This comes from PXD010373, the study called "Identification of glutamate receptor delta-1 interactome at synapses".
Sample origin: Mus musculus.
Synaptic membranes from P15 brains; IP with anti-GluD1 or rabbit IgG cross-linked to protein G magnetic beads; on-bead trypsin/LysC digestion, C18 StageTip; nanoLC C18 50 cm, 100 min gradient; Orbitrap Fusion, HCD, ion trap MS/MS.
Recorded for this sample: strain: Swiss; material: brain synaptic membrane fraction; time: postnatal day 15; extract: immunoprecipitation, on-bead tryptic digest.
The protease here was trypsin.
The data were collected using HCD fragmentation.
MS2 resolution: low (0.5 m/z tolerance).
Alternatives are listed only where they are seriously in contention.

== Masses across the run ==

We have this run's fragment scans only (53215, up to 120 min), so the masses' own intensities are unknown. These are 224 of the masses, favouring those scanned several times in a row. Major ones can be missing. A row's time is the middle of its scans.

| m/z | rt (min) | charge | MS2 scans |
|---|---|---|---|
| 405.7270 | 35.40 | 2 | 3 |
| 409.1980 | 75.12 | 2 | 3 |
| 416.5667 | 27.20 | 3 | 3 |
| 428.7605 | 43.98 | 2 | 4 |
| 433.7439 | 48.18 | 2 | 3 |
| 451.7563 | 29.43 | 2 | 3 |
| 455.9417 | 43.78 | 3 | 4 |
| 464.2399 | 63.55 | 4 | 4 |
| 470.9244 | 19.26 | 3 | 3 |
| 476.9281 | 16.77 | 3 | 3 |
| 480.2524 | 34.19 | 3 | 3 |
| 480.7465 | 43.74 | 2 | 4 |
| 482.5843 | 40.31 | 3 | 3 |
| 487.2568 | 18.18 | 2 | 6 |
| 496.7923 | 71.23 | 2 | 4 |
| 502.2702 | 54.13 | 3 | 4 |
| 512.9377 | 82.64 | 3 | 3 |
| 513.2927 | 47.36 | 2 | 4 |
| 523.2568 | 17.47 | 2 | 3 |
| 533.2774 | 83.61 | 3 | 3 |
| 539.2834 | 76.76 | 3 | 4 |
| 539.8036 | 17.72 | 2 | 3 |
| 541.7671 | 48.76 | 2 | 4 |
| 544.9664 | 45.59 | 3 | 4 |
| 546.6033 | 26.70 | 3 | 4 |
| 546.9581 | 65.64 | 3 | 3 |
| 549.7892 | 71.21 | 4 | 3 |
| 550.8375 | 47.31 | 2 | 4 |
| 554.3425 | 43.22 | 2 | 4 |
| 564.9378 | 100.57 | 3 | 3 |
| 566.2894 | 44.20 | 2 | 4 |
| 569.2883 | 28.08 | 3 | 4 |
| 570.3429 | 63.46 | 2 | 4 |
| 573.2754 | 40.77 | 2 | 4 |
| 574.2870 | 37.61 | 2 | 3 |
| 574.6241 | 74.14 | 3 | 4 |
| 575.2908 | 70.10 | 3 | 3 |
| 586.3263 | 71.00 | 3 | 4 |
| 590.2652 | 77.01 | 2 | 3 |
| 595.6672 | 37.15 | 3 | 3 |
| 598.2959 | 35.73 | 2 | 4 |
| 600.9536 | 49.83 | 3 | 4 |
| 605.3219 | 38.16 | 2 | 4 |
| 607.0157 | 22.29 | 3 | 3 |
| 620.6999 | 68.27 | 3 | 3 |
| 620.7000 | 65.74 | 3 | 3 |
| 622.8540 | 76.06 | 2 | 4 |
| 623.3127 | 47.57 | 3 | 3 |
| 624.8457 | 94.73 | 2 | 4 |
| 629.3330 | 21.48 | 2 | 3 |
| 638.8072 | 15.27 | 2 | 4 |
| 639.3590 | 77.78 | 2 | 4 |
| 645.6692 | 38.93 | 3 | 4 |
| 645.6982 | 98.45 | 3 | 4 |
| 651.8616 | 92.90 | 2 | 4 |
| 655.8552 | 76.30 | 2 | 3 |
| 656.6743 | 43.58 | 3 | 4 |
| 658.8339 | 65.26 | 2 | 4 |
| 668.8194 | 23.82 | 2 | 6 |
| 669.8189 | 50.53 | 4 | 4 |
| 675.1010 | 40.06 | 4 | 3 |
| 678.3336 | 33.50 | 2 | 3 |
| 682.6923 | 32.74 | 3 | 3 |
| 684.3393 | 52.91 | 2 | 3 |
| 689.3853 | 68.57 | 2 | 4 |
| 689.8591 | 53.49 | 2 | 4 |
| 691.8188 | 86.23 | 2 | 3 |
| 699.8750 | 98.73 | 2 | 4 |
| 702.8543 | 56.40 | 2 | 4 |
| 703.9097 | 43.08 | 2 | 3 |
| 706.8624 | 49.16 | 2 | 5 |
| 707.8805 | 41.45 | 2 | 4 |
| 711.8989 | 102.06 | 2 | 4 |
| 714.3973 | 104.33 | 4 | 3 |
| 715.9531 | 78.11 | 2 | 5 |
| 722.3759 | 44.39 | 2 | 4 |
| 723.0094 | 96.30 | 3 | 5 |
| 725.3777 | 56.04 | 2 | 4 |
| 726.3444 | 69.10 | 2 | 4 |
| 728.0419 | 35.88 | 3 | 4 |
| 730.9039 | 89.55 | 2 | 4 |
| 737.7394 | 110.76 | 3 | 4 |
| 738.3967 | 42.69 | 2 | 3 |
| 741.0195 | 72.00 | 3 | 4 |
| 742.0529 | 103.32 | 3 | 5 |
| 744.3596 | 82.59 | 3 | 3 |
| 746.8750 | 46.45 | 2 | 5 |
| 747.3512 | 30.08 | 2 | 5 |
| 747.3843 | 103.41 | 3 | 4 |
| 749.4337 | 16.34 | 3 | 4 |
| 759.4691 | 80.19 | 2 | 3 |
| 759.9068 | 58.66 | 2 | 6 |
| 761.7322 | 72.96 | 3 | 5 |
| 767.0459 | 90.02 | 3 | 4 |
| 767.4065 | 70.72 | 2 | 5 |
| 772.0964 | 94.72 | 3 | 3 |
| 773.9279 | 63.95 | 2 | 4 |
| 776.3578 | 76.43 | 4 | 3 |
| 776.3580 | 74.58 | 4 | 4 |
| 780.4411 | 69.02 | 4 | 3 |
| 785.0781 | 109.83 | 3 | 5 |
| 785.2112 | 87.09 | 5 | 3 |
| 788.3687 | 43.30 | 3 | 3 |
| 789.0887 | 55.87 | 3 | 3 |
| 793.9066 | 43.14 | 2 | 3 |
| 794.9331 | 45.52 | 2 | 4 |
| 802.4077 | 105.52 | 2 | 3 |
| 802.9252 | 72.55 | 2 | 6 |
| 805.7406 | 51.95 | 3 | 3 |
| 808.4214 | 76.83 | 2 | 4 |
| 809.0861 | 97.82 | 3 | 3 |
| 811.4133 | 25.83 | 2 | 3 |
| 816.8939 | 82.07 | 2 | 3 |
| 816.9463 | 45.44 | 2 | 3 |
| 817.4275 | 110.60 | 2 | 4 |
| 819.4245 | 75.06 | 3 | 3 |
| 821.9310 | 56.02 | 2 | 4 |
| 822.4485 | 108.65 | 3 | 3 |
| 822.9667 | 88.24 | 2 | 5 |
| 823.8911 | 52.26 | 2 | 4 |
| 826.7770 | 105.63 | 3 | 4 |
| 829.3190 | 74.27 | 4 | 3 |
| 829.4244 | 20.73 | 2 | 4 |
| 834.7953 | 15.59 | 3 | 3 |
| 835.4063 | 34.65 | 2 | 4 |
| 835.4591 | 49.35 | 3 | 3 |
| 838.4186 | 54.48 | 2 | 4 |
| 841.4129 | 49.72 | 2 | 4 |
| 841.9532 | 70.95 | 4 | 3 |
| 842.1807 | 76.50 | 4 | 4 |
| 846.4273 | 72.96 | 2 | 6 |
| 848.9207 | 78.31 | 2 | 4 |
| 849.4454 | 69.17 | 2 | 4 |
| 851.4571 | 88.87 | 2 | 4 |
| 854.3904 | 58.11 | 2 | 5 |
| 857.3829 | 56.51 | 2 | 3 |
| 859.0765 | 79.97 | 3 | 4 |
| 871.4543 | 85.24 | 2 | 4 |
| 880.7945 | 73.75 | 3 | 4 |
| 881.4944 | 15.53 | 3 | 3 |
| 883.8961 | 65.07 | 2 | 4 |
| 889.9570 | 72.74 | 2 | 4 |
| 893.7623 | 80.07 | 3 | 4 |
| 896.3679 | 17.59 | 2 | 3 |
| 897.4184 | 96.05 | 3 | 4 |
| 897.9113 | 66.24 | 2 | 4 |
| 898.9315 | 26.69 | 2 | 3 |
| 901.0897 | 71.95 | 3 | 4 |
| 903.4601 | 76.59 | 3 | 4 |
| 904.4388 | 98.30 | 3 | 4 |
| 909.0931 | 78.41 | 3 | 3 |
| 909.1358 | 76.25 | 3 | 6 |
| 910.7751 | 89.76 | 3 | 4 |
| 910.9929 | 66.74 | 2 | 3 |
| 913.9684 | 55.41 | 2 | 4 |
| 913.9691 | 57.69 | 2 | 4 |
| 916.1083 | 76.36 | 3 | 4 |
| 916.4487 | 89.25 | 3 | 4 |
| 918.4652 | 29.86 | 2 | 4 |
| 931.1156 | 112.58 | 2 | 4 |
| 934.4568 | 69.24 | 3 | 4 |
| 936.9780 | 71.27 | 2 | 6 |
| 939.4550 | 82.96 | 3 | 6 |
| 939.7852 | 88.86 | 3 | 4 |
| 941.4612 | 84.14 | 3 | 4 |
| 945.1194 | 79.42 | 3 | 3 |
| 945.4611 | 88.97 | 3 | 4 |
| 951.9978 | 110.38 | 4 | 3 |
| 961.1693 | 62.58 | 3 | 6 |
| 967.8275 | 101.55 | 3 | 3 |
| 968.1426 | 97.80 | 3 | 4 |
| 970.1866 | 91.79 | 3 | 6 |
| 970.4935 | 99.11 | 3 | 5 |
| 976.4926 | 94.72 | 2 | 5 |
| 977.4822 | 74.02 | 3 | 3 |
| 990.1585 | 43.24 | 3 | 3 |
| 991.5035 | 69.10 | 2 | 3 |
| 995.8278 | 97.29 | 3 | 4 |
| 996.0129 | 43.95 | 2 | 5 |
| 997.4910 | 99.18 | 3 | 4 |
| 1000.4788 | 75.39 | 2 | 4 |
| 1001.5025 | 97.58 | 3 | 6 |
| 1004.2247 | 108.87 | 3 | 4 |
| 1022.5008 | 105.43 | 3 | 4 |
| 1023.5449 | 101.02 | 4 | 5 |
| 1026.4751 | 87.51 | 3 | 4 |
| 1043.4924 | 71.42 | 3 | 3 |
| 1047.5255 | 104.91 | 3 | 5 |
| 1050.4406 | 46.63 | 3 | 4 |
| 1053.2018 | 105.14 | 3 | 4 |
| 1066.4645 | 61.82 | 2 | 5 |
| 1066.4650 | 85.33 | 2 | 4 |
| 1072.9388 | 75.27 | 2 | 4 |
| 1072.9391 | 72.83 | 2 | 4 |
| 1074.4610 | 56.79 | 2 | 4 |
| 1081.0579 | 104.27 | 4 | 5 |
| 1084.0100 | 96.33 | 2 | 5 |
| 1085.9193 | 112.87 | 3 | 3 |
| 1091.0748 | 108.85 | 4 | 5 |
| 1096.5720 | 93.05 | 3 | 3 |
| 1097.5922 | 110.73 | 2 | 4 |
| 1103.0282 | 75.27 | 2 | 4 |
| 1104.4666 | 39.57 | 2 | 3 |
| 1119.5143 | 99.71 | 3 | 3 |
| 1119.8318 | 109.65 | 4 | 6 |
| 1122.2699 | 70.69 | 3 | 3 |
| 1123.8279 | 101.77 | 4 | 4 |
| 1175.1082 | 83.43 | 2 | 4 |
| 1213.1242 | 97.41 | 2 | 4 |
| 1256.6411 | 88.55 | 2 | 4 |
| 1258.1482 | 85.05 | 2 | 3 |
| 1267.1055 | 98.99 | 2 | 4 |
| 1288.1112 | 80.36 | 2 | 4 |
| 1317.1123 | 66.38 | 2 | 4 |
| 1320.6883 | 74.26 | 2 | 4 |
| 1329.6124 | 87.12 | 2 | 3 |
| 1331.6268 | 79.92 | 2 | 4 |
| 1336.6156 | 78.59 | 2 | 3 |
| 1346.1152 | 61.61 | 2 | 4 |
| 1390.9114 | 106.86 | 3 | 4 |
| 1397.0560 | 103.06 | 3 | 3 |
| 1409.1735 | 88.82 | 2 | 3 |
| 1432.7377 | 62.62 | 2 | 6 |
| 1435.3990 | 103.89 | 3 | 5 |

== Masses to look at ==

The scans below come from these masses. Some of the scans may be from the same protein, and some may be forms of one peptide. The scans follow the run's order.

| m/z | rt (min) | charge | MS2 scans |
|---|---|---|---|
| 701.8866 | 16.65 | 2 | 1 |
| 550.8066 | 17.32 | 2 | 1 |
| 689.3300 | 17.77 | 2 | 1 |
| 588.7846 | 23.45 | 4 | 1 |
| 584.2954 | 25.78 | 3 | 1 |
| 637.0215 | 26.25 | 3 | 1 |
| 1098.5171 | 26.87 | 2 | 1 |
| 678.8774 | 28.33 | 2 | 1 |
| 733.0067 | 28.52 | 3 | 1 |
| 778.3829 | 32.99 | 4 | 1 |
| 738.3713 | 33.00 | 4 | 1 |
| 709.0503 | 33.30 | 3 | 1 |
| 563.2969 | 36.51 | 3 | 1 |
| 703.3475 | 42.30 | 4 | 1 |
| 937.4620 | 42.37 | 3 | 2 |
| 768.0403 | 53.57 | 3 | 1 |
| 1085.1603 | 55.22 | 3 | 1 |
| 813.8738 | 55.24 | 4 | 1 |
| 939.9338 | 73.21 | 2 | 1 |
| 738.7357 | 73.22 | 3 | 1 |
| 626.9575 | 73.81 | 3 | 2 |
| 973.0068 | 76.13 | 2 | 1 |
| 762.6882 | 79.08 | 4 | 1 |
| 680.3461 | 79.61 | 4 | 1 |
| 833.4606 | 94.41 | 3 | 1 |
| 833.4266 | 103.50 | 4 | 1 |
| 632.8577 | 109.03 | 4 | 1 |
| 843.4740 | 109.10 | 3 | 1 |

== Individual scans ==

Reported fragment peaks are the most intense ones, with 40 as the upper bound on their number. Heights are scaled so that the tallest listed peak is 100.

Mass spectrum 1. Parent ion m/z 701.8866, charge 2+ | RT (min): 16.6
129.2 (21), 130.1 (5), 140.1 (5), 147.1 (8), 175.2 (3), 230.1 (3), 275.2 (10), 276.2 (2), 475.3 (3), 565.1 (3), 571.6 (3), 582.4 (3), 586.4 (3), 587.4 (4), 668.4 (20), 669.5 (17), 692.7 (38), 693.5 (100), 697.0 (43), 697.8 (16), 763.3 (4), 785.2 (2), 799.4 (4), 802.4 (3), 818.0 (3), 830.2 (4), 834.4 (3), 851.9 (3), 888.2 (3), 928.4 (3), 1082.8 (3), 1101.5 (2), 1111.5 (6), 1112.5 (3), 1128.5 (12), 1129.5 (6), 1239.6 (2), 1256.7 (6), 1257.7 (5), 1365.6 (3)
Labelled peaks: 147.1 -> y1 +K; 275.2 -> y2 +K; 475.3 -> y4 +SI; 230.1 -> b2 +QT; 799.4 -> b7; 928.4 -> b8 +E; 1128.5 -> b10 +SI; 129.2 -> y1-18; 586.4 -> y5-18; 1111.5 -> b10-17; 1239.6 -> b11-17; 692.7 -> precursor-18^2; 1112.5 -> b10-17 isotope; 1129.5 -> b10 isotope
Best match: QTLNARDESIKK (strong)
Source protein: ERC protein 2 (Erc2, Q6PH08) (or a close relative)

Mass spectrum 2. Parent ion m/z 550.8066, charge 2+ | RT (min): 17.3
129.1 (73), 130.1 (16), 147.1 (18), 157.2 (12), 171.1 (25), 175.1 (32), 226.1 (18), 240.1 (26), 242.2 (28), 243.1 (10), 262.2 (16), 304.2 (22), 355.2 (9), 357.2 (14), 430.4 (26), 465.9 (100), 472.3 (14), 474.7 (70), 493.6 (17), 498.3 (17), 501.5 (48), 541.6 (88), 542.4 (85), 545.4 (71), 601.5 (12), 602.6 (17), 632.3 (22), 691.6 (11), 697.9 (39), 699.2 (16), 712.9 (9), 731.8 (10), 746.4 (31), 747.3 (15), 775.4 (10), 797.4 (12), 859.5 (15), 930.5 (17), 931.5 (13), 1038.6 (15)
Labelled peaks: 175.1 -> y1 +R; 304.2 -> y2 +E; 632.3 -> y5 +KAE; 746.4 -> y6 +N; 859.5 -> y7 +L; 430.4 -> y7^2; 930.5 -> y8 +A; 465.9 -> y8^2; 501.5 -> y9^2 +A; 171.1 -> b2 +VA; 242.2 -> b3 +A; 355.2 -> b4 +L; 797.4 -> b8; 157.2 -> y1-18; 541.6 -> precursor-18^2; 747.3 -> y6 isotope; 931.5 -> y8 isotope
Best match: VAALNKAEER (very strong)
Source protein: Liprin-alpha-3 (Ppfia3, P60469)

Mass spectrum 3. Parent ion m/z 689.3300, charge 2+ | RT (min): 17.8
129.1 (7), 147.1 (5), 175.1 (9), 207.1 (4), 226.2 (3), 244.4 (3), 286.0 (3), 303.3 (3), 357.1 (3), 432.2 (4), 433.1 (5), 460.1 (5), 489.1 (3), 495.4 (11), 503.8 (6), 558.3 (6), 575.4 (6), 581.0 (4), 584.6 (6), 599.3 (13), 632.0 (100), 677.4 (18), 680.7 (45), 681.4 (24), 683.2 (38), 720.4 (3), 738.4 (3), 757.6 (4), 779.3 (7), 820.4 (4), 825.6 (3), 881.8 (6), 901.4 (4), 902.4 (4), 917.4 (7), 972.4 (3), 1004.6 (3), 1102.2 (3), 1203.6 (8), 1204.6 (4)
Labelled peaks: 175.1 -> y1 +R; 303.3 -> y2 +Q; 599.3 -> y6; 495.4 -> y9^2 +AYR; 632.0 -> y12^2 +GSE; 460.1 -> b5; 779.3 -> b7 +YR; 1203.6 -> b12; 357.1 -> y3-17; 738.4 -> y7-17; 901.4 -> y8-17; 972.4 -> y9-17; 432.2 -> a5; 680.7 -> precursor-18^2; 1204.6 -> b12 isotope
Best match: DGSEAYRPGAAQR (strong)
Source protein: Serine/threonine-protein kinase MARK1 (Mark1, Q8VHJ5)

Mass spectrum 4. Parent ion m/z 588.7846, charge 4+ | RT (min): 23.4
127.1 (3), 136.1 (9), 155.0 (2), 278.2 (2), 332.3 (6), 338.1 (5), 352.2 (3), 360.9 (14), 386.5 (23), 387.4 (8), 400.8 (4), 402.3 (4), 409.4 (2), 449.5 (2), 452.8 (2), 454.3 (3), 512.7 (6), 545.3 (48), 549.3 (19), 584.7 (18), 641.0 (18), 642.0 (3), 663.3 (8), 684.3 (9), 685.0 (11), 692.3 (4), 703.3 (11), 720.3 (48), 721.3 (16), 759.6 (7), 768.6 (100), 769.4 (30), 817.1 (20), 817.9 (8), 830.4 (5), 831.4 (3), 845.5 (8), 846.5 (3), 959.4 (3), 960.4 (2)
Labelled peaks: 454.3 -> y4; 830.4 -> y8; 959.4 -> y9 +E; 641.0 -> y12^2 +PSH; 684.3 -> y13^2 +S; 768.6 -> y15^2 +PA; 817.1 -> y16^2 +P; 545.3 -> y16^3; 845.5 -> y17^2 +G; 549.3 -> b5; 663.3 -> b6 +N; 332.3 -> b6^2; 720.3 -> b7 +G; 360.9 -> b7^2; 409.4 -> b8^2 +P; 692.3 -> a7; 703.3 -> b7-17 or b21^3; 136.1 -> imm. Y; 721.3 -> b7 isotope; 831.4 -> y8 isotope; 960.4 -> y9 isotope
Best match: RSAAYNGPPASPSHETGAFAHAR (very strong)
Source protein: Serine/threonine-protein kinase MARK1 (Mark1, Q8VHJ5)

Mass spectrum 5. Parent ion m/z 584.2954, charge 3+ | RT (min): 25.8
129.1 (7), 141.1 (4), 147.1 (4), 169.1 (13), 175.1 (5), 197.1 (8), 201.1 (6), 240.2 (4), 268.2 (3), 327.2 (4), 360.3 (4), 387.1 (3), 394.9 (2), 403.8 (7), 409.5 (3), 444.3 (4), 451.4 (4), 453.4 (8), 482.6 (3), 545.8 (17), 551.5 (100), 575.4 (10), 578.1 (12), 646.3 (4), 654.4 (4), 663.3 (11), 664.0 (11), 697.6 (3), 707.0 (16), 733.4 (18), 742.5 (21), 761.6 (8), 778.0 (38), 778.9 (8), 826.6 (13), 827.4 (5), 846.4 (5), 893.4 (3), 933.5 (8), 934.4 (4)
Labelled peaks: 175.1 -> y1 +R; 387.1 -> y3 +PD; 575.4 -> y5 +ST; 646.3 -> y6 +A; 733.4 -> y7 +S; 846.4 -> y8 +I; 933.5 -> y9 +S; 707.0 -> y14^2; 742.5 -> y15^2 +A; 778.0 -> y16^2 +A; 826.6 -> y17^2 +P; 551.5 -> y17^3; 197.1 -> b2 +VP; 268.2 -> b3 +A; 453.4 -> b10^2; 654.4 -> y13-18^2; 444.3 -> b10-18^2; 169.1 -> a2; 240.2 -> a3; 663.3 -> y13^2 or b8-18; 934.4 -> y9 isotope
Best match: VPAASPSAHSISASTPDR (very strong)
Source protein: Serine/threonine-protein kinase MARK1 (Mark1, Q8VHJ5)

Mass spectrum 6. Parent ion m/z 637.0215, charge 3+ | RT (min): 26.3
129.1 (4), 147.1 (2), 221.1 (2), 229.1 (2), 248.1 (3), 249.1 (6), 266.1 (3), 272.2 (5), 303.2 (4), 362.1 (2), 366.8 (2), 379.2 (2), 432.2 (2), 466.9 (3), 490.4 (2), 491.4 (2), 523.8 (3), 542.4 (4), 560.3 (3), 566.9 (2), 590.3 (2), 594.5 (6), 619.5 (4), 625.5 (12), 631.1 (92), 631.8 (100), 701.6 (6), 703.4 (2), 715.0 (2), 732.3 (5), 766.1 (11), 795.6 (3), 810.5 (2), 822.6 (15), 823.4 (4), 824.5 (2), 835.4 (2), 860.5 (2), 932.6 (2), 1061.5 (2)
Labelled peaks: 303.2 -> y2 +QR; 432.2 -> y3 +E; 560.3 -> y4 +K; 732.3 -> y6 +TA; 366.8 -> y6^2; 932.6 -> y8 +SL; 466.9 -> y8^2; 1061.5 -> y9 +E; 701.6 -> y12^2 +VLK; 766.1 -> y13^2 +E; 822.6 -> y14^2 +I; 594.5 -> y15^3 +H; 266.1 -> b2 +QH; 379.2 -> b3 +I; 542.4 -> y4-18; 248.1 -> b2-18; 249.1 -> b2-17; 590.3 -> b5-17; 703.4 -> b6-17; 523.8 -> b9-18^2
Best match: QHIEVLKESLTAKEQR (very strong)
Source protein: ERC protein 2 (Erc2, Q6PH08) (or a close relative)

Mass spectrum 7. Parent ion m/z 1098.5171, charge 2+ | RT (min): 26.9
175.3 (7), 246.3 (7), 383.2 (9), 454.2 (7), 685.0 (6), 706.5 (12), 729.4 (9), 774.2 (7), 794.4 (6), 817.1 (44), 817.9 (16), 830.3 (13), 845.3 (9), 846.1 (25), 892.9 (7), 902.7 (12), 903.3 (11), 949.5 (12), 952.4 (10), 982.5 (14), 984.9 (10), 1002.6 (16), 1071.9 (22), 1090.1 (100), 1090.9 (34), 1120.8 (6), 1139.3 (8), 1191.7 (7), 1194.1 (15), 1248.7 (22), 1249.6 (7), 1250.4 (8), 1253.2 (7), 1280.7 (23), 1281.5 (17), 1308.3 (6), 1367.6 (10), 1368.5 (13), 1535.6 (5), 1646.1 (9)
Compared with scan 4, this peptide measures about 156.09 Da lighter. Shared peaks include that scan's y4, y8, y16^2 and y17^2.
Labelled peaks: 175.3 -> y1 +R; 246.3 -> y2 +A; 383.2 -> y3 +H; 454.2 -> y4 +A; 729.4 -> y7 +GAF; 830.3 -> y8 +T; 1280.7 -> y12; 1367.6 -> y13 +S; 1535.6 -> y15 +PA; 817.1 -> y16^2 +P; 845.3 -> y17^2 +G; 902.7 -> y18^2 +N; 1002.6 -> b21-18^2; 1281.5 -> y12 isotope
Best match: SAAYNGPPASPSHETGAFAHAR (very strong)
Source protein: Serine/threonine-protein kinase MARK1 (Mark1, Q8VHJ5)

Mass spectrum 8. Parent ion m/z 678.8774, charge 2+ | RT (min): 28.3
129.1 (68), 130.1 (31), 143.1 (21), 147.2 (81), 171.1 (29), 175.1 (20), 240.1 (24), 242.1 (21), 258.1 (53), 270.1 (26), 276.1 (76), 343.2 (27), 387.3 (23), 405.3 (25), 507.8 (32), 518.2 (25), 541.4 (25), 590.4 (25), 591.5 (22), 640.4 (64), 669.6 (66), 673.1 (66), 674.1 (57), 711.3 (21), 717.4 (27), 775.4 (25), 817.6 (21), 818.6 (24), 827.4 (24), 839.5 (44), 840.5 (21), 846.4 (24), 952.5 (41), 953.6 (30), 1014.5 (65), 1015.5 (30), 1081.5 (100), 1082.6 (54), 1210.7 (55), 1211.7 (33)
Labelled peaks: 147.2 -> y1 +K; 276.1 -> y2 +E; 405.3 -> y3 +E; 518.2 -> y4 +L; 717.4 -> y6 +AQ; 846.4 -> y7 +E; 270.1 -> b2 +LR; 640.4 -> b5 +QLE; 711.3 -> b6 +A; 839.5 -> b7 +Q; 952.5 -> b8 +L; 1081.5 -> b9 +E; 541.4 -> b9^2; 1210.7 -> b10 +E; 129.1 -> y1-18; 387.3 -> y3-18; 242.1 -> a2; 669.6 -> precursor-18^2; 840.5 -> b7 isotope; 953.6 -> b8 isotope; 1082.6 -> b9 isotope; 1211.7 -> b10 isotope
Best match: LRQLEAQLEEK (very strong)
Source protein: Liprin-alpha-3 (Ppfia3, P60469)

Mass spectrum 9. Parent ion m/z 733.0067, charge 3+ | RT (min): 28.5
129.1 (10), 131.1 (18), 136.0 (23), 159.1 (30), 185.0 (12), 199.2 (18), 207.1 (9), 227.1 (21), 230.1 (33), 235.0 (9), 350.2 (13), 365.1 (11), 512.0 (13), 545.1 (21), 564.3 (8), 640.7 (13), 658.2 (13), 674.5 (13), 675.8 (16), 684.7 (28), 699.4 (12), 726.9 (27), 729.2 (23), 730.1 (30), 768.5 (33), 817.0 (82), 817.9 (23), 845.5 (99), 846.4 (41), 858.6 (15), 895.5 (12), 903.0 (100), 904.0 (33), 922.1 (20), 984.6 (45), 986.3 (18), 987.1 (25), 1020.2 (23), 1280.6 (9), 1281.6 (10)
Compared with scan 7, the neutral mass is about 0.98 Da heavier. The peaks in common include scan 7's y7, y12, y16^2, y17^2 and y18^2.
Labelled peaks: 729.2 -> y7; 1280.6 -> y12; 640.7 -> y12^2; 768.5 -> y15^2 +PAS; 817.0 -> y16^2 +P; 545.1 -> y16^3; 845.5 -> y17^2 +G; 564.3 -> y17^3; 903.0 -> y18^2 +N[Deamidated]; 984.6 -> y19^2 +Y; 1020.2 -> y20^2 +A; 159.1 -> b2 +SA; 230.1 -> b3 +A; 131.1 -> a2; 684.7 -> y13^2 or b14^2; 136.0 -> imm. Y
Best match: SAAYN[Deamidated]GPPASPSHETGAFAHAR (moderate)
Source protein: Serine/threonine-protein kinase MARK1 (Mark1, Q8VHJ5), if the peptide is right

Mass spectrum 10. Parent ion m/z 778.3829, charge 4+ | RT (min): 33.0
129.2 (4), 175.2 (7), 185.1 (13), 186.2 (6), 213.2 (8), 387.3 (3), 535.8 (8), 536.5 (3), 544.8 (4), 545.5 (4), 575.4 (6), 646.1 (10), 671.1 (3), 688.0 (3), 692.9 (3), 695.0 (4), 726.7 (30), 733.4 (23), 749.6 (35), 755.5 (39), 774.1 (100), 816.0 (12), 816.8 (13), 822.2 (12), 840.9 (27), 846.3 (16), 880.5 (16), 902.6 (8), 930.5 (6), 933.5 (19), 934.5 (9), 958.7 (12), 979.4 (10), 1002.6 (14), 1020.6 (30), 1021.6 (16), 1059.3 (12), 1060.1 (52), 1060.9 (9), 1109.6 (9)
Labelled peaks: 175.2 -> y1 +R; 387.3 -> y3 +PD; 575.4 -> y5 +ST; 646.1 -> y6 +A; 733.4 -> y7 +S; 846.3 -> y8 +I; 535.8 -> y10^2 +HS; 1020.6 -> b21^2; 755.5 -> b23^3 +HS; 822.2 -> b25^3 +IS; 979.4 -> b30^3; 749.6 -> b23-18^3; 726.7 -> y22^3 or b22^3; 933.5 -> y9 or b9; 774.1 -> precursor-18^4
Best match: DGSEAYRPGAAQRVPAASPSAHSISASTPDR with an M+1 precursor (strong)
Source protein: Serine/threonine-protein kinase MARK1 (Mark1, Q8VHJ5)

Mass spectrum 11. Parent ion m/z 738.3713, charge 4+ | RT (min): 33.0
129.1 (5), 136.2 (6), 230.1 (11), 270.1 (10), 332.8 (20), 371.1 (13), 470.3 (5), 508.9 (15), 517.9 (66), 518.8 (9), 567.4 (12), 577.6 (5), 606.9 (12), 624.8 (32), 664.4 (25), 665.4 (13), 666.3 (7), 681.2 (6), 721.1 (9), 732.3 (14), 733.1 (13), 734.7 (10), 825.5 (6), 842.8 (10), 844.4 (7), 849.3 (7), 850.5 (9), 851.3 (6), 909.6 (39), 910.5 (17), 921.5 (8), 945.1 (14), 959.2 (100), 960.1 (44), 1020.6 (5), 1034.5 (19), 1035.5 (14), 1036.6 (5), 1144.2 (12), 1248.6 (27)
Labelled peaks: 470.3 -> y4; 567.4 -> y5 +P; 664.4 -> y6 +P; 332.8 -> y6^2; 1034.5 -> y10; 517.9 -> y10^2; 732.3 -> b14^2; 825.5 -> b16^2 +EG; 909.6 -> b18^2 +PA; 606.9 -> b18^3; 959.2 -> b19^2 +V; 1144.2 -> b23^2; 665.4 -> y6 isotope; 1035.5 -> y10 isotope
Best match: TN[Deamidated]HVSKEEAGVPRGEGPAVPGDTPPPTPR (weak)
Source protein: Liprin-alpha-3 (Ppfia3, P60469), if the peptide is right

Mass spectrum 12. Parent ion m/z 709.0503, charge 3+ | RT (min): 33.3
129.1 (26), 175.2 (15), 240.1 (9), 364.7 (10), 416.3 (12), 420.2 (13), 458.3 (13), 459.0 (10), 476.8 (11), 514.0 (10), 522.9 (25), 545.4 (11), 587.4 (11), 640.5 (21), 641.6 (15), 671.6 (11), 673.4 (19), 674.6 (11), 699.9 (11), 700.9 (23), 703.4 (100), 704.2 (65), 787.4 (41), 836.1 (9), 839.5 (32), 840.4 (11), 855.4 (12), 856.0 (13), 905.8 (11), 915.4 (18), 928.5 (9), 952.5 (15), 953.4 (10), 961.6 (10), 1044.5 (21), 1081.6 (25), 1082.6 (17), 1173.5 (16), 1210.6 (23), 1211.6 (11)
Relative to scan 8, the neutral mass is about 768.39 Da heavier. Shared peaks include scan 8's b7, b8, b9 and b10. Shifted by that mass: that scan's y1 to 915.4 (y7 here), y2 to 1044.5 (y8 here), y3 to 1173.5 (y9 here).
Labelled peaks: 175.2 -> y1 +R; 416.3 -> y3 +LQ; 545.4 -> y4 +E; 673.4 -> y5 +Q; 787.4 -> y6 +N; 915.4 -> y7 +K; 458.3 -> y7^2; 1044.5 -> y8 +E; 522.9 -> y8^2; 1173.5 -> y9 +E; 587.4 -> y9^2; 928.5 -> y15^2; 671.6 -> y16^3 +R; 839.5 -> b7; 420.2 -> b7^2; 952.5 -> b8 +L; 476.8 -> b8^2; 1081.6 -> b9 +E; 1210.6 -> b10 +E; 514.0 -> y8-18^2; 855.4 -> b14^2 or y14-18^2; 703.4 -> precursor-18^3; 674.6 -> y5 isotope; 840.4 -> b7 isotope; 953.4 -> b8 isotope; 1082.6 -> b9 isotope; 1211.6 -> b10 isotope
Best match: LRQLEAQLEEKNQELQR (very strong)
Source protein: Liprin-alpha-3 (Ppfia3, P60469)

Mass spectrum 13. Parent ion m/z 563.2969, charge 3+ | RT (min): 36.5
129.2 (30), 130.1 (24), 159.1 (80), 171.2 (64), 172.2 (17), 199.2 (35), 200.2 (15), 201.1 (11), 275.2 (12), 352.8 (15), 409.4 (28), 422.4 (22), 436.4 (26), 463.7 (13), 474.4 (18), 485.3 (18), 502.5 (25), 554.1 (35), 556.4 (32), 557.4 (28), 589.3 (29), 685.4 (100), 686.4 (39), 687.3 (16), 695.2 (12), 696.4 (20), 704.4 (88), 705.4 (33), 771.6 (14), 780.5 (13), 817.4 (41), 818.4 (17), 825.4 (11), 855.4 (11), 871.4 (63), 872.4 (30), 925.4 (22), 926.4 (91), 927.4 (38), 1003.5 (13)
Labelled peaks: 275.2 -> y2 +QK; 474.4 -> y4 +AK; 589.3 -> y5 +D; 704.4 -> y6 +D; 352.8 -> y6^2; 817.4 -> y7 +L; 409.4 -> y7^2; 1003.5 -> y8 +W; 502.5 -> y8^2; 485.3 -> b4; 556.4 -> b5 +A; 685.4 -> b6 +E; 871.4 -> b7 +W; 436.4 -> b7^2; 771.6 -> b13^2; 129.2 -> y1-18; 159.1 -> imm. W; 686.4 -> b6 isotope; 705.4 -> y6 isotope; 818.4 -> y7 isotope; 872.4 -> b7 isotope
Best match: SRQLAEWLDDAKQK (very strong)
Source protein: Liprin-alpha-3 (Ppfia3, P60469)

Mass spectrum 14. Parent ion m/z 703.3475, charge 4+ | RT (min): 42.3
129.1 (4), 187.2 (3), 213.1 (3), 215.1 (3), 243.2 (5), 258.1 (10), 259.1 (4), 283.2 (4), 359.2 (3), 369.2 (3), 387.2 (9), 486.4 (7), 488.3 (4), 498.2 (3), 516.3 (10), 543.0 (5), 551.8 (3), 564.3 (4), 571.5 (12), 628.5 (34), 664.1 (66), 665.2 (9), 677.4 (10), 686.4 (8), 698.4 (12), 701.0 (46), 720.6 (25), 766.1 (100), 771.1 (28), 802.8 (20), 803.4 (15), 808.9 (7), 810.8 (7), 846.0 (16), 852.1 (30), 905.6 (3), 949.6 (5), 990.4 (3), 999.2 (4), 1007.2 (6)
Labelled peaks: 571.5 -> y11^2; 628.5 -> y12^2 +N; 664.1 -> y13^2 +A; 720.6 -> y14^2 +L; 771.1 -> y15^2 +T; 1007.2 -> y20^2; 766.1 -> y23^3 +PGK; 808.9 -> y24^3 +E; 852.1 -> y25^3 +E; 258.1 -> b3 +SGL; 387.2 -> b4 +E; 516.3 -> b5 +E; 686.4 -> b14^2; 846.0 -> y25-18^3; 369.2 -> b4-18; 498.2 -> b5-18; 677.4 -> b14-18^2; 359.2 -> a4; 488.3 -> a5
Best match: SGLEEPGKDGDGQTLANGLGPVGESNRR (strong)
Source protein: Liprin-alpha-3 (Ppfia3, P60469)

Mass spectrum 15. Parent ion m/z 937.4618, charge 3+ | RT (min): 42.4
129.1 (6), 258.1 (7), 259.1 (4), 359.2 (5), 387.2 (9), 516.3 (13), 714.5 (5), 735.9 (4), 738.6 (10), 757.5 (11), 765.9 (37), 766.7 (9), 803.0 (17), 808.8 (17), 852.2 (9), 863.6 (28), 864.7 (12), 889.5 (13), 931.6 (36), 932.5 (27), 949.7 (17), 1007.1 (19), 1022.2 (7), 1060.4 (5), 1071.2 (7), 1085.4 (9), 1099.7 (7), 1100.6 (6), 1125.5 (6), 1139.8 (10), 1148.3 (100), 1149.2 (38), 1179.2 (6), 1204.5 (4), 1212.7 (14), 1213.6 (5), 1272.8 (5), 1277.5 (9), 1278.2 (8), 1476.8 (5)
The same neutral mass as scan 14, in a different charge state and at about the same time. Recurring here: that scan's b3, b4, b5, y20^2, y23^3 and y24^3.
Labelled peaks: 863.6 -> y17^2; 949.7 -> y19^2 +GD; 1007.1 -> y20^2 +D; 1071.2 -> y21^2 +K; 714.5 -> y21^3; 1099.7 -> y22^2 +G; 1148.3 -> y23^2 +P; 765.9 -> y23^3; 1212.7 -> y24^2 +E; 808.8 -> y24^3; 1277.5 -> y25^2 +E; 889.5 -> y26^3 +L; 258.1 -> b3 +SGL; 387.2 -> b4 +E; 516.3 -> b5 +E; 1085.4 -> b11; 1125.5 -> b12-17; 359.2 -> a4; 1139.8 -> b24^2 or y23-17^2; 931.6 -> precursor-18^3
Best match: SGLEEPGKDGDGQTLANGLGPVGESNRR (strong)
Source protein: Liprin-alpha-3 (Ppfia3, P60469)

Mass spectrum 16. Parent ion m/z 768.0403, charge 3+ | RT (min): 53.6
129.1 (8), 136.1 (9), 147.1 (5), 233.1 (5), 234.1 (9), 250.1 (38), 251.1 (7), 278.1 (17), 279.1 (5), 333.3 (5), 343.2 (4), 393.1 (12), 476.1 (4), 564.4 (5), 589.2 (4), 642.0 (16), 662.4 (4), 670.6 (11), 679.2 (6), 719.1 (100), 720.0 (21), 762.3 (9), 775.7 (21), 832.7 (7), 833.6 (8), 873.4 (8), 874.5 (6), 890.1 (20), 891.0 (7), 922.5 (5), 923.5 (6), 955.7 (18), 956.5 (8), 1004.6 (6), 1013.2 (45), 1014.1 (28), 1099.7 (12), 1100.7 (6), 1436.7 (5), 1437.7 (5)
Labelled peaks: 147.1 -> y1 +K; 234.1 -> y2 +S; 333.3 -> y3 +V; 873.4 -> y8; 642.0 -> y12^2; 670.6 -> y13^2 +G; 1436.7 -> y14 +P; 719.1 -> y14^2; 775.7 -> y15^2 +L; 890.1 -> y17^2 +ND; 955.7 -> y18^2 +M; 1013.2 -> y19^2 +D; 278.1 -> b2 +NY; 393.1 -> b3 +D; 129.1 -> y1-18; 250.1 -> a2; 762.3 -> precursor-18^3; 136.1 -> imm. Y; 1437.7 -> y14 isotope
Best match: NYDMNDLPGPPSKPQVTDVSK (very strong)
Source protein: Roundabout homolog 2 (Robo2, Q7TPD3)

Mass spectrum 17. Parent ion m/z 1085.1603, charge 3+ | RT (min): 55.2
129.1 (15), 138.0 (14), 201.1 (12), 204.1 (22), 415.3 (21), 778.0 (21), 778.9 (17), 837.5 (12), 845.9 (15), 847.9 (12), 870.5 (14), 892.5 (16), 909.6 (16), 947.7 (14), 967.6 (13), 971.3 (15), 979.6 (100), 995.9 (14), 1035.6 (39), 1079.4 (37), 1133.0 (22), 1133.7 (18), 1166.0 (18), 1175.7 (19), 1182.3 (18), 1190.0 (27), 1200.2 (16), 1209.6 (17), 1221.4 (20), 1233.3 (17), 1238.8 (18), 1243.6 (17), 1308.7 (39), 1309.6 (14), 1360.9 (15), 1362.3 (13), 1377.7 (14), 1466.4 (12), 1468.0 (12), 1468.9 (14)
Labelled peaks: 1175.7 -> y13; 845.9 -> y18^2; 1133.0 -> y23^2; 1190.0 -> y24^2 +L; 1233.3 -> y25^2 +S; 1362.3 -> y27^2 +EE; 1468.0 -> y29^2 +PD; 979.6 -> y29^3; 415.3 -> b4; 947.7 -> b17^2; 995.9 -> b18^2 +P; 129.1 -> y1-18
Best match: EGMPDEESLVPYSKPSFPSPGGHSSSGTSSSK with an M+1 precursor (strong)
Source protein: a variant or close relative of Roundabout homolog 2 (Robo2, Q7TPD3)

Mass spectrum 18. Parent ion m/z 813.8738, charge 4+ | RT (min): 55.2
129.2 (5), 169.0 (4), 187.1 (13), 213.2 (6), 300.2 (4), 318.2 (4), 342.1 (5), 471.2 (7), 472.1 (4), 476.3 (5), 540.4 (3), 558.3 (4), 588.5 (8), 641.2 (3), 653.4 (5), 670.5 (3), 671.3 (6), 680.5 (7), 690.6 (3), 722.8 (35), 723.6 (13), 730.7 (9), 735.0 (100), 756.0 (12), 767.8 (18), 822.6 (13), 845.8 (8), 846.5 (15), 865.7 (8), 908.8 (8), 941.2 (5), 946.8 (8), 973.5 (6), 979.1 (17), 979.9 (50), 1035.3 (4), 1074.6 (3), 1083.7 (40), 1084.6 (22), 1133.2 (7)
Labelled peaks: 653.4 -> y7; 588.5 -> y13^2; 680.5 -> y15^2 +PS; 845.8 -> y18^2 +PSF; 1035.3 -> y21^2 +YSK; 690.6 -> y21^3; 1083.7 -> y22^2 +P; 722.8 -> y22^3; 1133.2 -> y23^2 +V; 756.0 -> y23^3; 822.6 -> y25^3 +SL; 908.8 -> y27^3 +EE; 979.1 -> y29^3 +PD; 187.1 -> b2 +EG; 318.2 -> b3 +M; 129.2 -> y1-18; 1074.6 -> y22-18^2; 169.0 -> b2-18; 300.2 -> b3-18; 641.2 -> b6-18
Best match: EGMPDEESLVPYSKPSFPSPGGHSSSGTSSSK (strong)
Source protein: a variant or close relative of Roundabout homolog 2 (Robo2, Q7TPD3)

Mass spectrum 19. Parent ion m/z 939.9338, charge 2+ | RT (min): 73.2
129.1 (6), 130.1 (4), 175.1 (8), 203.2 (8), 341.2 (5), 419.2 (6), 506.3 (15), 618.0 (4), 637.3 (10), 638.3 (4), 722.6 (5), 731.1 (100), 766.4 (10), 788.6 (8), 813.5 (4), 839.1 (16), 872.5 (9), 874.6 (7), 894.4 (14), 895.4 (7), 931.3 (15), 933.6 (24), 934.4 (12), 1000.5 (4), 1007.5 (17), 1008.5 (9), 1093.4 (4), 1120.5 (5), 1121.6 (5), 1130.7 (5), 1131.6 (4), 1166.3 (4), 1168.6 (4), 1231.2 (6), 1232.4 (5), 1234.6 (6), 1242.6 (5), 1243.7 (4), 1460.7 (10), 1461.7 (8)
Labelled peaks: 506.3 -> y4; 637.3 -> y5 +M; 766.4 -> y6 +E; 894.4 -> y7 +K; 1007.5 -> y8 +I; 1120.5 -> y9 +I; 1234.6 -> y10 +N; 618.0 -> y10^2; 1460.7 -> y12 +PE; 731.1 -> y12^2; 788.6 -> y13^2 +D; 839.1 -> y14^2 +T; 874.6 -> y15^2 +A; 203.2 -> b2 +MA; 419.2 -> b4 +TD; 872.5 -> b8; 1242.6 -> b11 +IKE; 175.1 -> y1 or a2; 931.3 -> precursor-18^2; 638.3 -> y5 isotope; 895.4 -> y7 isotope; 1008.5 -> y8 isotope; 1121.6 -> y9 isotope; 1243.7 -> b11 isotope; 1461.7 -> y12 isotope
Best match: MATDPENIIKEMPMCR (very strong)
Source protein: Synaptophysin (Syp, Q62277)

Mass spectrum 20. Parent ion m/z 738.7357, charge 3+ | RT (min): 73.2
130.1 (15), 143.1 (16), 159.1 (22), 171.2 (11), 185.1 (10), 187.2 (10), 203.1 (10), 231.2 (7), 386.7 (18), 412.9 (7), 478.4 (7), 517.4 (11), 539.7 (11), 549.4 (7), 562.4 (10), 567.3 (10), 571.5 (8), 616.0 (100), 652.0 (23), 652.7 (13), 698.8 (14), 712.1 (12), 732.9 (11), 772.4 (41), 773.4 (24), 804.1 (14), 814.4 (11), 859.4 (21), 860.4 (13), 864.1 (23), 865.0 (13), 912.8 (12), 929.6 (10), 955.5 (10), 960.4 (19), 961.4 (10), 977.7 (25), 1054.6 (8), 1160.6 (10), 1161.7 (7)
Labelled peaks: 517.4 -> y5; 772.4 -> y8 +PSA; 386.7 -> y8^2; 859.4 -> y9 +S; 960.4 -> y10 +T; 1160.6 -> y12 +SL; 567.3 -> b5; 412.9 -> b7^2 +QE; 955.5 -> b8 +M; 478.4 -> b8^2; 1054.6 -> b9 +V; 571.5 -> b10^2 +S; 814.4 -> b15^2; 549.4 -> b5-18; 562.4 -> b10-18^2; 732.9 -> precursor-18^3; 773.4 -> y8 isotope; 860.4 -> y9 isotope; 961.4 -> y10 isotope; 1161.7 -> y12 isotope
Best match: LRLAIQEMVSLTSPSAPASSR (very strong)
Source protein: Liprin-alpha-3 (Ppfia3, P60469)

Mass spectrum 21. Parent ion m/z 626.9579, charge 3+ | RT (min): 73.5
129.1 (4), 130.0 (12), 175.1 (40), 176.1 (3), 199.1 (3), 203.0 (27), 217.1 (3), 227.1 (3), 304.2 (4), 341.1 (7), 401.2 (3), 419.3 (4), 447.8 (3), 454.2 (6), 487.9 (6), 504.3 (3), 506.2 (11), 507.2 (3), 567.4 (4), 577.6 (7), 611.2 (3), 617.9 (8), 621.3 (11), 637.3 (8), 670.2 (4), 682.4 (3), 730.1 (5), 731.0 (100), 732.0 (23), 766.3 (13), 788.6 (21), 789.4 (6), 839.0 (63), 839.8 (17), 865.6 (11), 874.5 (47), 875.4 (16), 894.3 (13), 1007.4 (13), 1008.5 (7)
The same neutral mass as scan 19, at another charge and at about the same time. Recurring here: scan 19's y6, y7, y8, y10^2, y12^2, y13^2, y14^2 and y15^2.
Labelled peaks: 175.1 -> y1 +R; 506.2 -> y4 +PMC; 637.3 -> y5 +M; 766.3 -> y6 +E; 894.3 -> y7 +K; 447.8 -> y7^2; 1007.4 -> y8 +I; 504.3 -> y8^2; 617.9 -> y10^2 +NI; 682.4 -> y11^2 +E; 731.0 -> y12^2 +P; 788.6 -> y13^2 +D; 839.0 -> y14^2 +T; 874.5 -> y15^2 +A; 203.0 -> b2 +MA; 304.2 -> b3 +T; 419.3 -> b4 +D; 865.6 -> y15-18^2; 401.2 -> b4-18; 621.3 -> precursor-18^3; 507.2 -> y4 isotope; 1008.5 -> y8 isotope
Best match: MATDPENIIKEMPMCR (very strong)
Source protein: Synaptophysin (Syp, Q62277)

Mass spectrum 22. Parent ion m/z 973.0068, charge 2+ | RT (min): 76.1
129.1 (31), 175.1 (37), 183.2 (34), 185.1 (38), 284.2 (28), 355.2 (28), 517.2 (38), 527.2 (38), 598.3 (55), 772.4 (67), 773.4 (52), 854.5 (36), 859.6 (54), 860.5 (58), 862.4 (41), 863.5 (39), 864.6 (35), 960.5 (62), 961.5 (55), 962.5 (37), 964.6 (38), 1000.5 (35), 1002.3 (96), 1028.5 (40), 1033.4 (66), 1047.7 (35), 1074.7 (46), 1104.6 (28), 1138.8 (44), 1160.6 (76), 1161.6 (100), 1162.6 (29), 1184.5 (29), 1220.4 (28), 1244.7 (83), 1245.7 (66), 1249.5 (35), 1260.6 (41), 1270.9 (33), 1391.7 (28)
Compared with scan 20, the neutral mass is about 269.19 Da lighter. Shared peaks include that scan's y5, y8, y9, y10 and y12.
Labelled peaks: 175.1 -> y1 +R; 517.2 -> y5; 772.4 -> y8 +PSA; 859.6 -> y9 +S; 960.5 -> y10 +T; 1160.6 -> y12 +SL; 185.1 -> b2 +LA; 854.5 -> b8-18
Best match: LAIQEMVSLTSPSAPASSR (strong)
Source protein: Liprin-alpha-3 (Ppfia3, P60469)

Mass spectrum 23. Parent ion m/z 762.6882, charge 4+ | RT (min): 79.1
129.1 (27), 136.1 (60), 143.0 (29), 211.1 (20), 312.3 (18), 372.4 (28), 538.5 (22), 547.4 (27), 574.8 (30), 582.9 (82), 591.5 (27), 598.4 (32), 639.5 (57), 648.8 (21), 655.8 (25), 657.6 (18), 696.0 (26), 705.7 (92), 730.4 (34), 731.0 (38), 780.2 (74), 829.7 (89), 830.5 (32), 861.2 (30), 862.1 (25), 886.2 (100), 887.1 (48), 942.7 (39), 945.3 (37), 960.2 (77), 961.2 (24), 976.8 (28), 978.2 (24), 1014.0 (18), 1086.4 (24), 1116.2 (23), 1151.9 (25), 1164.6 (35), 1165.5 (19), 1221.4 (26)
Labelled peaks: 598.4 -> y5; 648.8 -> y11^2; 730.4 -> y12^2 +Y; 780.2 -> y13^2 +V; 829.7 -> y14^2 +V; 886.2 -> y15^2 +L; 942.7 -> y16^2 +I; 978.2 -> y17^2 +A; 1014.0 -> y18^2 +A; 960.2 -> y26^3; 547.4 -> b11^2; 1164.6 -> b12 +A; 582.9 -> b12^2; 639.5 -> b13^2 +I; 696.0 -> b14^2 +L; 129.1 -> y1-18; 143.0 -> a2; 136.1 -> imm. Y; 1165.5 -> b12 isotope
Best match: GITSRPEPPSAAILVVYLDRAQDLPLKK (strong)
Source protein: Extended synaptotagmin-1 (Esyt1, Q3U7R1)

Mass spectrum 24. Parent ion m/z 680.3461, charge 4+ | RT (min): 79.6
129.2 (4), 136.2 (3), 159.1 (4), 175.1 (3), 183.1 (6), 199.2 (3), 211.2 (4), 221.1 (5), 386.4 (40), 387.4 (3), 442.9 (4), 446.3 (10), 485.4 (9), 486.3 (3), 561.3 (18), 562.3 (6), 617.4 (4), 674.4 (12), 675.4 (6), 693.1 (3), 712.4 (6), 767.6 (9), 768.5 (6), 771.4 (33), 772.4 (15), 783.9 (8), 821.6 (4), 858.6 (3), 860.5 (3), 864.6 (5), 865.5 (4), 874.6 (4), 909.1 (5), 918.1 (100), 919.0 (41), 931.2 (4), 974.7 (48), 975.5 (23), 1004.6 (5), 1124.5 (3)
Labelled peaks: 175.1 -> y1 +R; 446.3 -> y4 +GTL; 561.3 -> y5 +D; 674.4 -> y6 +L; 771.4 -> y7 +P; 386.4 -> y7^2; 442.9 -> y8^2 +L; 931.2 -> y15^2; 1004.6 -> y16^2 +F; 485.4 -> b4; 858.6 -> b7 +PEF; 767.6 -> b12^2; 860.5 -> b13^2 +W; 918.1 -> b14^2 +D; 974.7 -> b15^2 +L; 909.1 -> b14-18^2; 129.2 -> a1; 159.1 -> imm. W; 486.3 -> b4 isotope; 562.3 -> y5 isotope; 675.4 -> y6 isotope; 772.4 -> y7 isotope
Best match: RTLNPEFNERFEWDLPLDGTLR (very strong)
Source protein: Extended synaptotagmin-1 (Esyt1, Q3U7R1)

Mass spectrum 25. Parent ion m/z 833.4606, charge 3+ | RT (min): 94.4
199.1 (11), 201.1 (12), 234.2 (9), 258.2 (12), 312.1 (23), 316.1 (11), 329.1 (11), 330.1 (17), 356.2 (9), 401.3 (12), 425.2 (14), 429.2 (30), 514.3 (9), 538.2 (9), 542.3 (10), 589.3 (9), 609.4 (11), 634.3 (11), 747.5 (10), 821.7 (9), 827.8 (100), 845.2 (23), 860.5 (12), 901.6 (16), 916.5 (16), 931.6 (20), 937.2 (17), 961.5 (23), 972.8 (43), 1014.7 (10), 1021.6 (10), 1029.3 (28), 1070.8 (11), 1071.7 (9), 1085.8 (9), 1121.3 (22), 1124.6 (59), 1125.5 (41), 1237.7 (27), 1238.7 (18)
Labelled peaks: 234.2 -> y2 +SK; 634.3 -> y6; 747.5 -> y7 +L; 860.5 -> y8 +L; 931.6 -> y9 +A; 845.2 -> y16^2; 901.6 -> y17^2 +I; 937.2 -> y18^2 +A; 972.8 -> y19^2 +A; 1029.3 -> y20^2 +L; 1085.8 -> y21^2 +L; 1121.3 -> y22^2 +A; 258.2 -> b2 +QE; 329.1 -> b3 +A; 312.1 -> b3-17; 425.2 -> b4-17; 538.2 -> b5-17; 609.4 -> b6-17; 1124.6 -> b22-18^2 or b22-17^2; 827.8 -> precursor-18^3
Best match: QEALLAAISEKDANIALLELSASK (very strong)
Source protein: ERC protein 2 (Erc2, Q6PH08)

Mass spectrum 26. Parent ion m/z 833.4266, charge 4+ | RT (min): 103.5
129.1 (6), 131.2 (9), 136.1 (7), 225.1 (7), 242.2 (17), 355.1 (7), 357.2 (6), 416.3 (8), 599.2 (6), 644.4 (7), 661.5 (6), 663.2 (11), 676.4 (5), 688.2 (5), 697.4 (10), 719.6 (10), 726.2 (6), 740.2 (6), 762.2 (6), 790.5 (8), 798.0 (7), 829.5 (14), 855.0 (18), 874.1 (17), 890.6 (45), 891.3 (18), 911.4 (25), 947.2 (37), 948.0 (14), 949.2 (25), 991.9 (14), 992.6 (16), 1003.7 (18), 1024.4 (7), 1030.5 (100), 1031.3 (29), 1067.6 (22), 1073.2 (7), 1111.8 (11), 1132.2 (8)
Labelled peaks: 416.3 -> y3 +QLR; 644.4 -> y5 +ID; 790.5 -> y12^2; 855.0 -> y13^2 +E; 890.6 -> y14^2 +A; 947.2 -> y15^2 +L; 1003.7 -> y16^2 +L; 1067.6 -> y17^2 +Q; 1132.2 -> y18^2 +E; 798.0 -> y19^3 +K; 874.1 -> y21^3 +LN[Deamidated]; 949.2 -> y23^3 +LL; 992.6 -> y24^3 +E; 1030.5 -> y25^3 +D; 1073.2 -> y26^3 +Q; 242.2 -> b2 +LQ; 357.2 -> b3 +D; 663.2 -> b11^2; 225.1 -> b2-17
Best match: LQDELLLN[Deamidated]KEQLLAEMERMQMEIDQLR (weak); alternatively LQDELLLNKEQLLAEMERMQMEIDQLR with an M+1 precursor (very weak)
Source protein: Liprin-alpha-3 (Ppfia3, P60469)

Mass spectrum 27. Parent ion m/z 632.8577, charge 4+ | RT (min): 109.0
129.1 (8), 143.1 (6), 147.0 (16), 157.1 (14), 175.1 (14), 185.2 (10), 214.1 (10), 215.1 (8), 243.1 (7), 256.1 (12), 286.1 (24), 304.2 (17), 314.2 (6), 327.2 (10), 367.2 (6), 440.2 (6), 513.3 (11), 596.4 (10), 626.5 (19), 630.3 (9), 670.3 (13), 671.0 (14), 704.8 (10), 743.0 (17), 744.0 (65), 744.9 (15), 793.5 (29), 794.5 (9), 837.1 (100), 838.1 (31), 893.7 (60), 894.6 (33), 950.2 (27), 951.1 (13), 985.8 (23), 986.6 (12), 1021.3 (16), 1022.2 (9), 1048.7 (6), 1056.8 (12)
Labelled peaks: 513.3 -> y4; 626.5 -> y5 +L; 670.3 -> y11^2; 744.0 -> y12^2 +F; 793.5 -> y13^2 +V; 837.1 -> y14^2 +S; 893.7 -> y15^2 +L; 596.4 -> y15^3; 950.2 -> y16^2 +L; 985.8 -> y17^2 +A; 1021.3 -> y18^2 +A; 1056.8 -> y19^2 +A; 704.8 -> y19^3; 175.1 -> b2 +SS; 304.2 -> b3 +E; 630.3 -> b7; 129.1 -> y1-18; 157.1 -> b2-18; 286.1 -> b3-18; 147.0 -> y1 or a2
Best match: SSELAAALLSVFLERAEDLPLRK (very strong)
Source protein: Extended synaptotagmin-1 (Esyt1, Q3U7R1)

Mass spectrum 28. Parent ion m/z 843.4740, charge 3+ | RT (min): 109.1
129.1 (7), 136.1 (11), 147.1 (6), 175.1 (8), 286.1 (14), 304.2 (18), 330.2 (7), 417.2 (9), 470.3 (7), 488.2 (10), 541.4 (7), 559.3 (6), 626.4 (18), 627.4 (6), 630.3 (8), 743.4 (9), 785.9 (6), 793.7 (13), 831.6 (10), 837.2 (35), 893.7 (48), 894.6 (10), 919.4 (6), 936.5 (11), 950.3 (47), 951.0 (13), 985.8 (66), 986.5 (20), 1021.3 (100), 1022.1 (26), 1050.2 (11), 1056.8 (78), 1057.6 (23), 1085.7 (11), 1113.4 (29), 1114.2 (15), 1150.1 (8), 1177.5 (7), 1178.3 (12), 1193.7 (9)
The same neutral mass as scan 27, in a different charge state and at about the same time. The peaks in common include scan 27's y5, y13^2, y14^2, y15^2, y16^2, y17^2, y18^2 and y19^2.
Labelled peaks: 626.4 -> y5; 793.7 -> y13^2; 837.2 -> y14^2 +S; 893.7 -> y15^2 +L; 950.3 -> y16^2 +L; 985.8 -> y17^2 +A; 1021.3 -> y18^2 +A; 1056.8 -> y19^2 +A; 1113.4 -> y20^2 +L; 1177.5 -> y21^2 +E; 175.1 -> b2 +SS; 304.2 -> b3 +E; 417.2 -> b4 +L; 488.2 -> b5 +A; 559.3 -> b6 +A; 630.3 -> b7 +A; 743.4 -> b8 +L; 129.1 -> y1-18; 470.3 -> b5-18; 541.4 -> b6-18; 286.1 -> b3-18 or y2-17; 627.4 -> y5 isotope
Best match: SSELAAALLSVFLERAEDLPLRK (very strong)
Source protein: Extended synaptotagmin-1 (Esyt1, Q3U7R1)

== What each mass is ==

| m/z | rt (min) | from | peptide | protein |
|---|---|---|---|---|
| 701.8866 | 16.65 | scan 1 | QTLNARDESIKK | Erc2 (or a close relative) |
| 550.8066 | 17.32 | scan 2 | VAALNKAEER | Ppfia3 |
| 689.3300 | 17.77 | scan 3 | DGSEAYRPGAAQR | Mark1 |
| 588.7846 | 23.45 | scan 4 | RSAAYNGPPASPSHETGAFAHAR | Mark1 |
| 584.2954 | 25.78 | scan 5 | VPAASPSAHSISASTPDR | Mark1 |
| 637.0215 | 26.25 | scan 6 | QHIEVLKESLTAKEQR | Erc2 (or a close relative) |
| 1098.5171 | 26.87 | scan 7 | SAAYNGPPASPSHETGAFAHAR | Mark1 |
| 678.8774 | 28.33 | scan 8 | LRQLEAQLEEK | Ppfia3 |
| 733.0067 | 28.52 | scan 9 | SAAYN[Deamidated]GPPASPSHETGAFAHAR (uncertain) | Mark1, if the peptide is right |
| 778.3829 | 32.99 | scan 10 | DGSEAYRPGAAQRVPAASPSAHSISASTPDR with an M+1 precursor | Mark1 |
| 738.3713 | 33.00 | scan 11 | TN[Deamidated]HVSKEEAGVPRGEGPAVPGDTPPPTPR (uncertain) | Ppfia3, if the peptide is right |
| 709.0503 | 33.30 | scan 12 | LRQLEAQLEEKNQELQR | Ppfia3 |
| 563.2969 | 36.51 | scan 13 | SRQLAEWLDDAKQK | Ppfia3 |
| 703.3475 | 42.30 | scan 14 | SGLEEPGKDGDGQTLANGLGPVGESNRR | Ppfia3 |
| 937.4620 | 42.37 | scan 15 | SGLEEPGKDGDGQTLANGLGPVGESNRR | Ppfia3 |
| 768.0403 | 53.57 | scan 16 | NYDMNDLPGPPSKPQVTDVSK | Robo2 |
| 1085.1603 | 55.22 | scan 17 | EGMPDEESLVPYSKPSFPSPGGHSSSGTSSSK with an M+1 precursor | a variant or close relative of Robo2 |
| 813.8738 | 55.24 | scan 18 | EGMPDEESLVPYSKPSFPSPGGHSSSGTSSSK | a variant or close relative of Robo2 |
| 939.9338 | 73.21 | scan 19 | MATDPENIIKEMPMCR | Syp |
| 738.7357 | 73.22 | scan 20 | LRLAIQEMVSLTSPSAPASSR | Ppfia3 |
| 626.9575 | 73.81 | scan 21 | MATDPENIIKEMPMCR | Syp |
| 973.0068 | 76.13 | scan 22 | LAIQEMVSLTSPSAPASSR | Ppfia3 |
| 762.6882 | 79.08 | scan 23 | GITSRPEPPSAAILVVYLDRAQDLPLKK | Esyt1 |
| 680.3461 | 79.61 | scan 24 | RTLNPEFNERFEWDLPLDGTLR | Esyt1 |
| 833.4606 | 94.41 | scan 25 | QEALLAAISEKDANIALLELSASK | Erc2 |
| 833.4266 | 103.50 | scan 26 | LQDELLLN[Deamidated]KEQLLAEMERMQMEIDQLR (modification uncertain) | Ppfia3 |
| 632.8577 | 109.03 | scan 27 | SSELAAALLSVFLERAEDLPLRK | Esyt1 |
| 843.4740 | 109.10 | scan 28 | SSELAAALLSVFLERAEDLPLRK | Esyt1 |

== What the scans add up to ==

- Scans 1, 6 and 25: 3 peptides of ERC protein 2 (Erc2, Q6PH08). These scans cover residues 296-307, 469-484 and 856-879 of its 957 residues. 2 of the peptides could also come from a close relative.
- Scans 2, 8, 12, 13, 14, 15, 20, 22 and 26: 8 peptides of Liprin-alpha-3 (Ppfia3, P60469). These scans cover residues 207-234, 347-360, 382-391, 399-415, 472-498 and 894-914 of its 1194 residues. Scan 11 may belong here too.
- Scans 3, 4, 5, 7 and 10: 5 peptides of Serine/threonine-protein kinase MARK1 (Mark1, Q8VHJ5). These scans cover residues 571-601 and 623-645 of its 795 residues. Scan 9 may belong here too.
- Scans 16, 17 and 18: 2 peptides of Roundabout homolog 2 (Robo2, Q7TPD3) or of its close relatives.
- Scans 23, 24, 27 and 28: 3 peptides of Extended synaptotagmin-1 (Esyt1, Q3U7R1). These scans cover residues 457-484, 779-801 and 1019-1040 of its 1092 residues.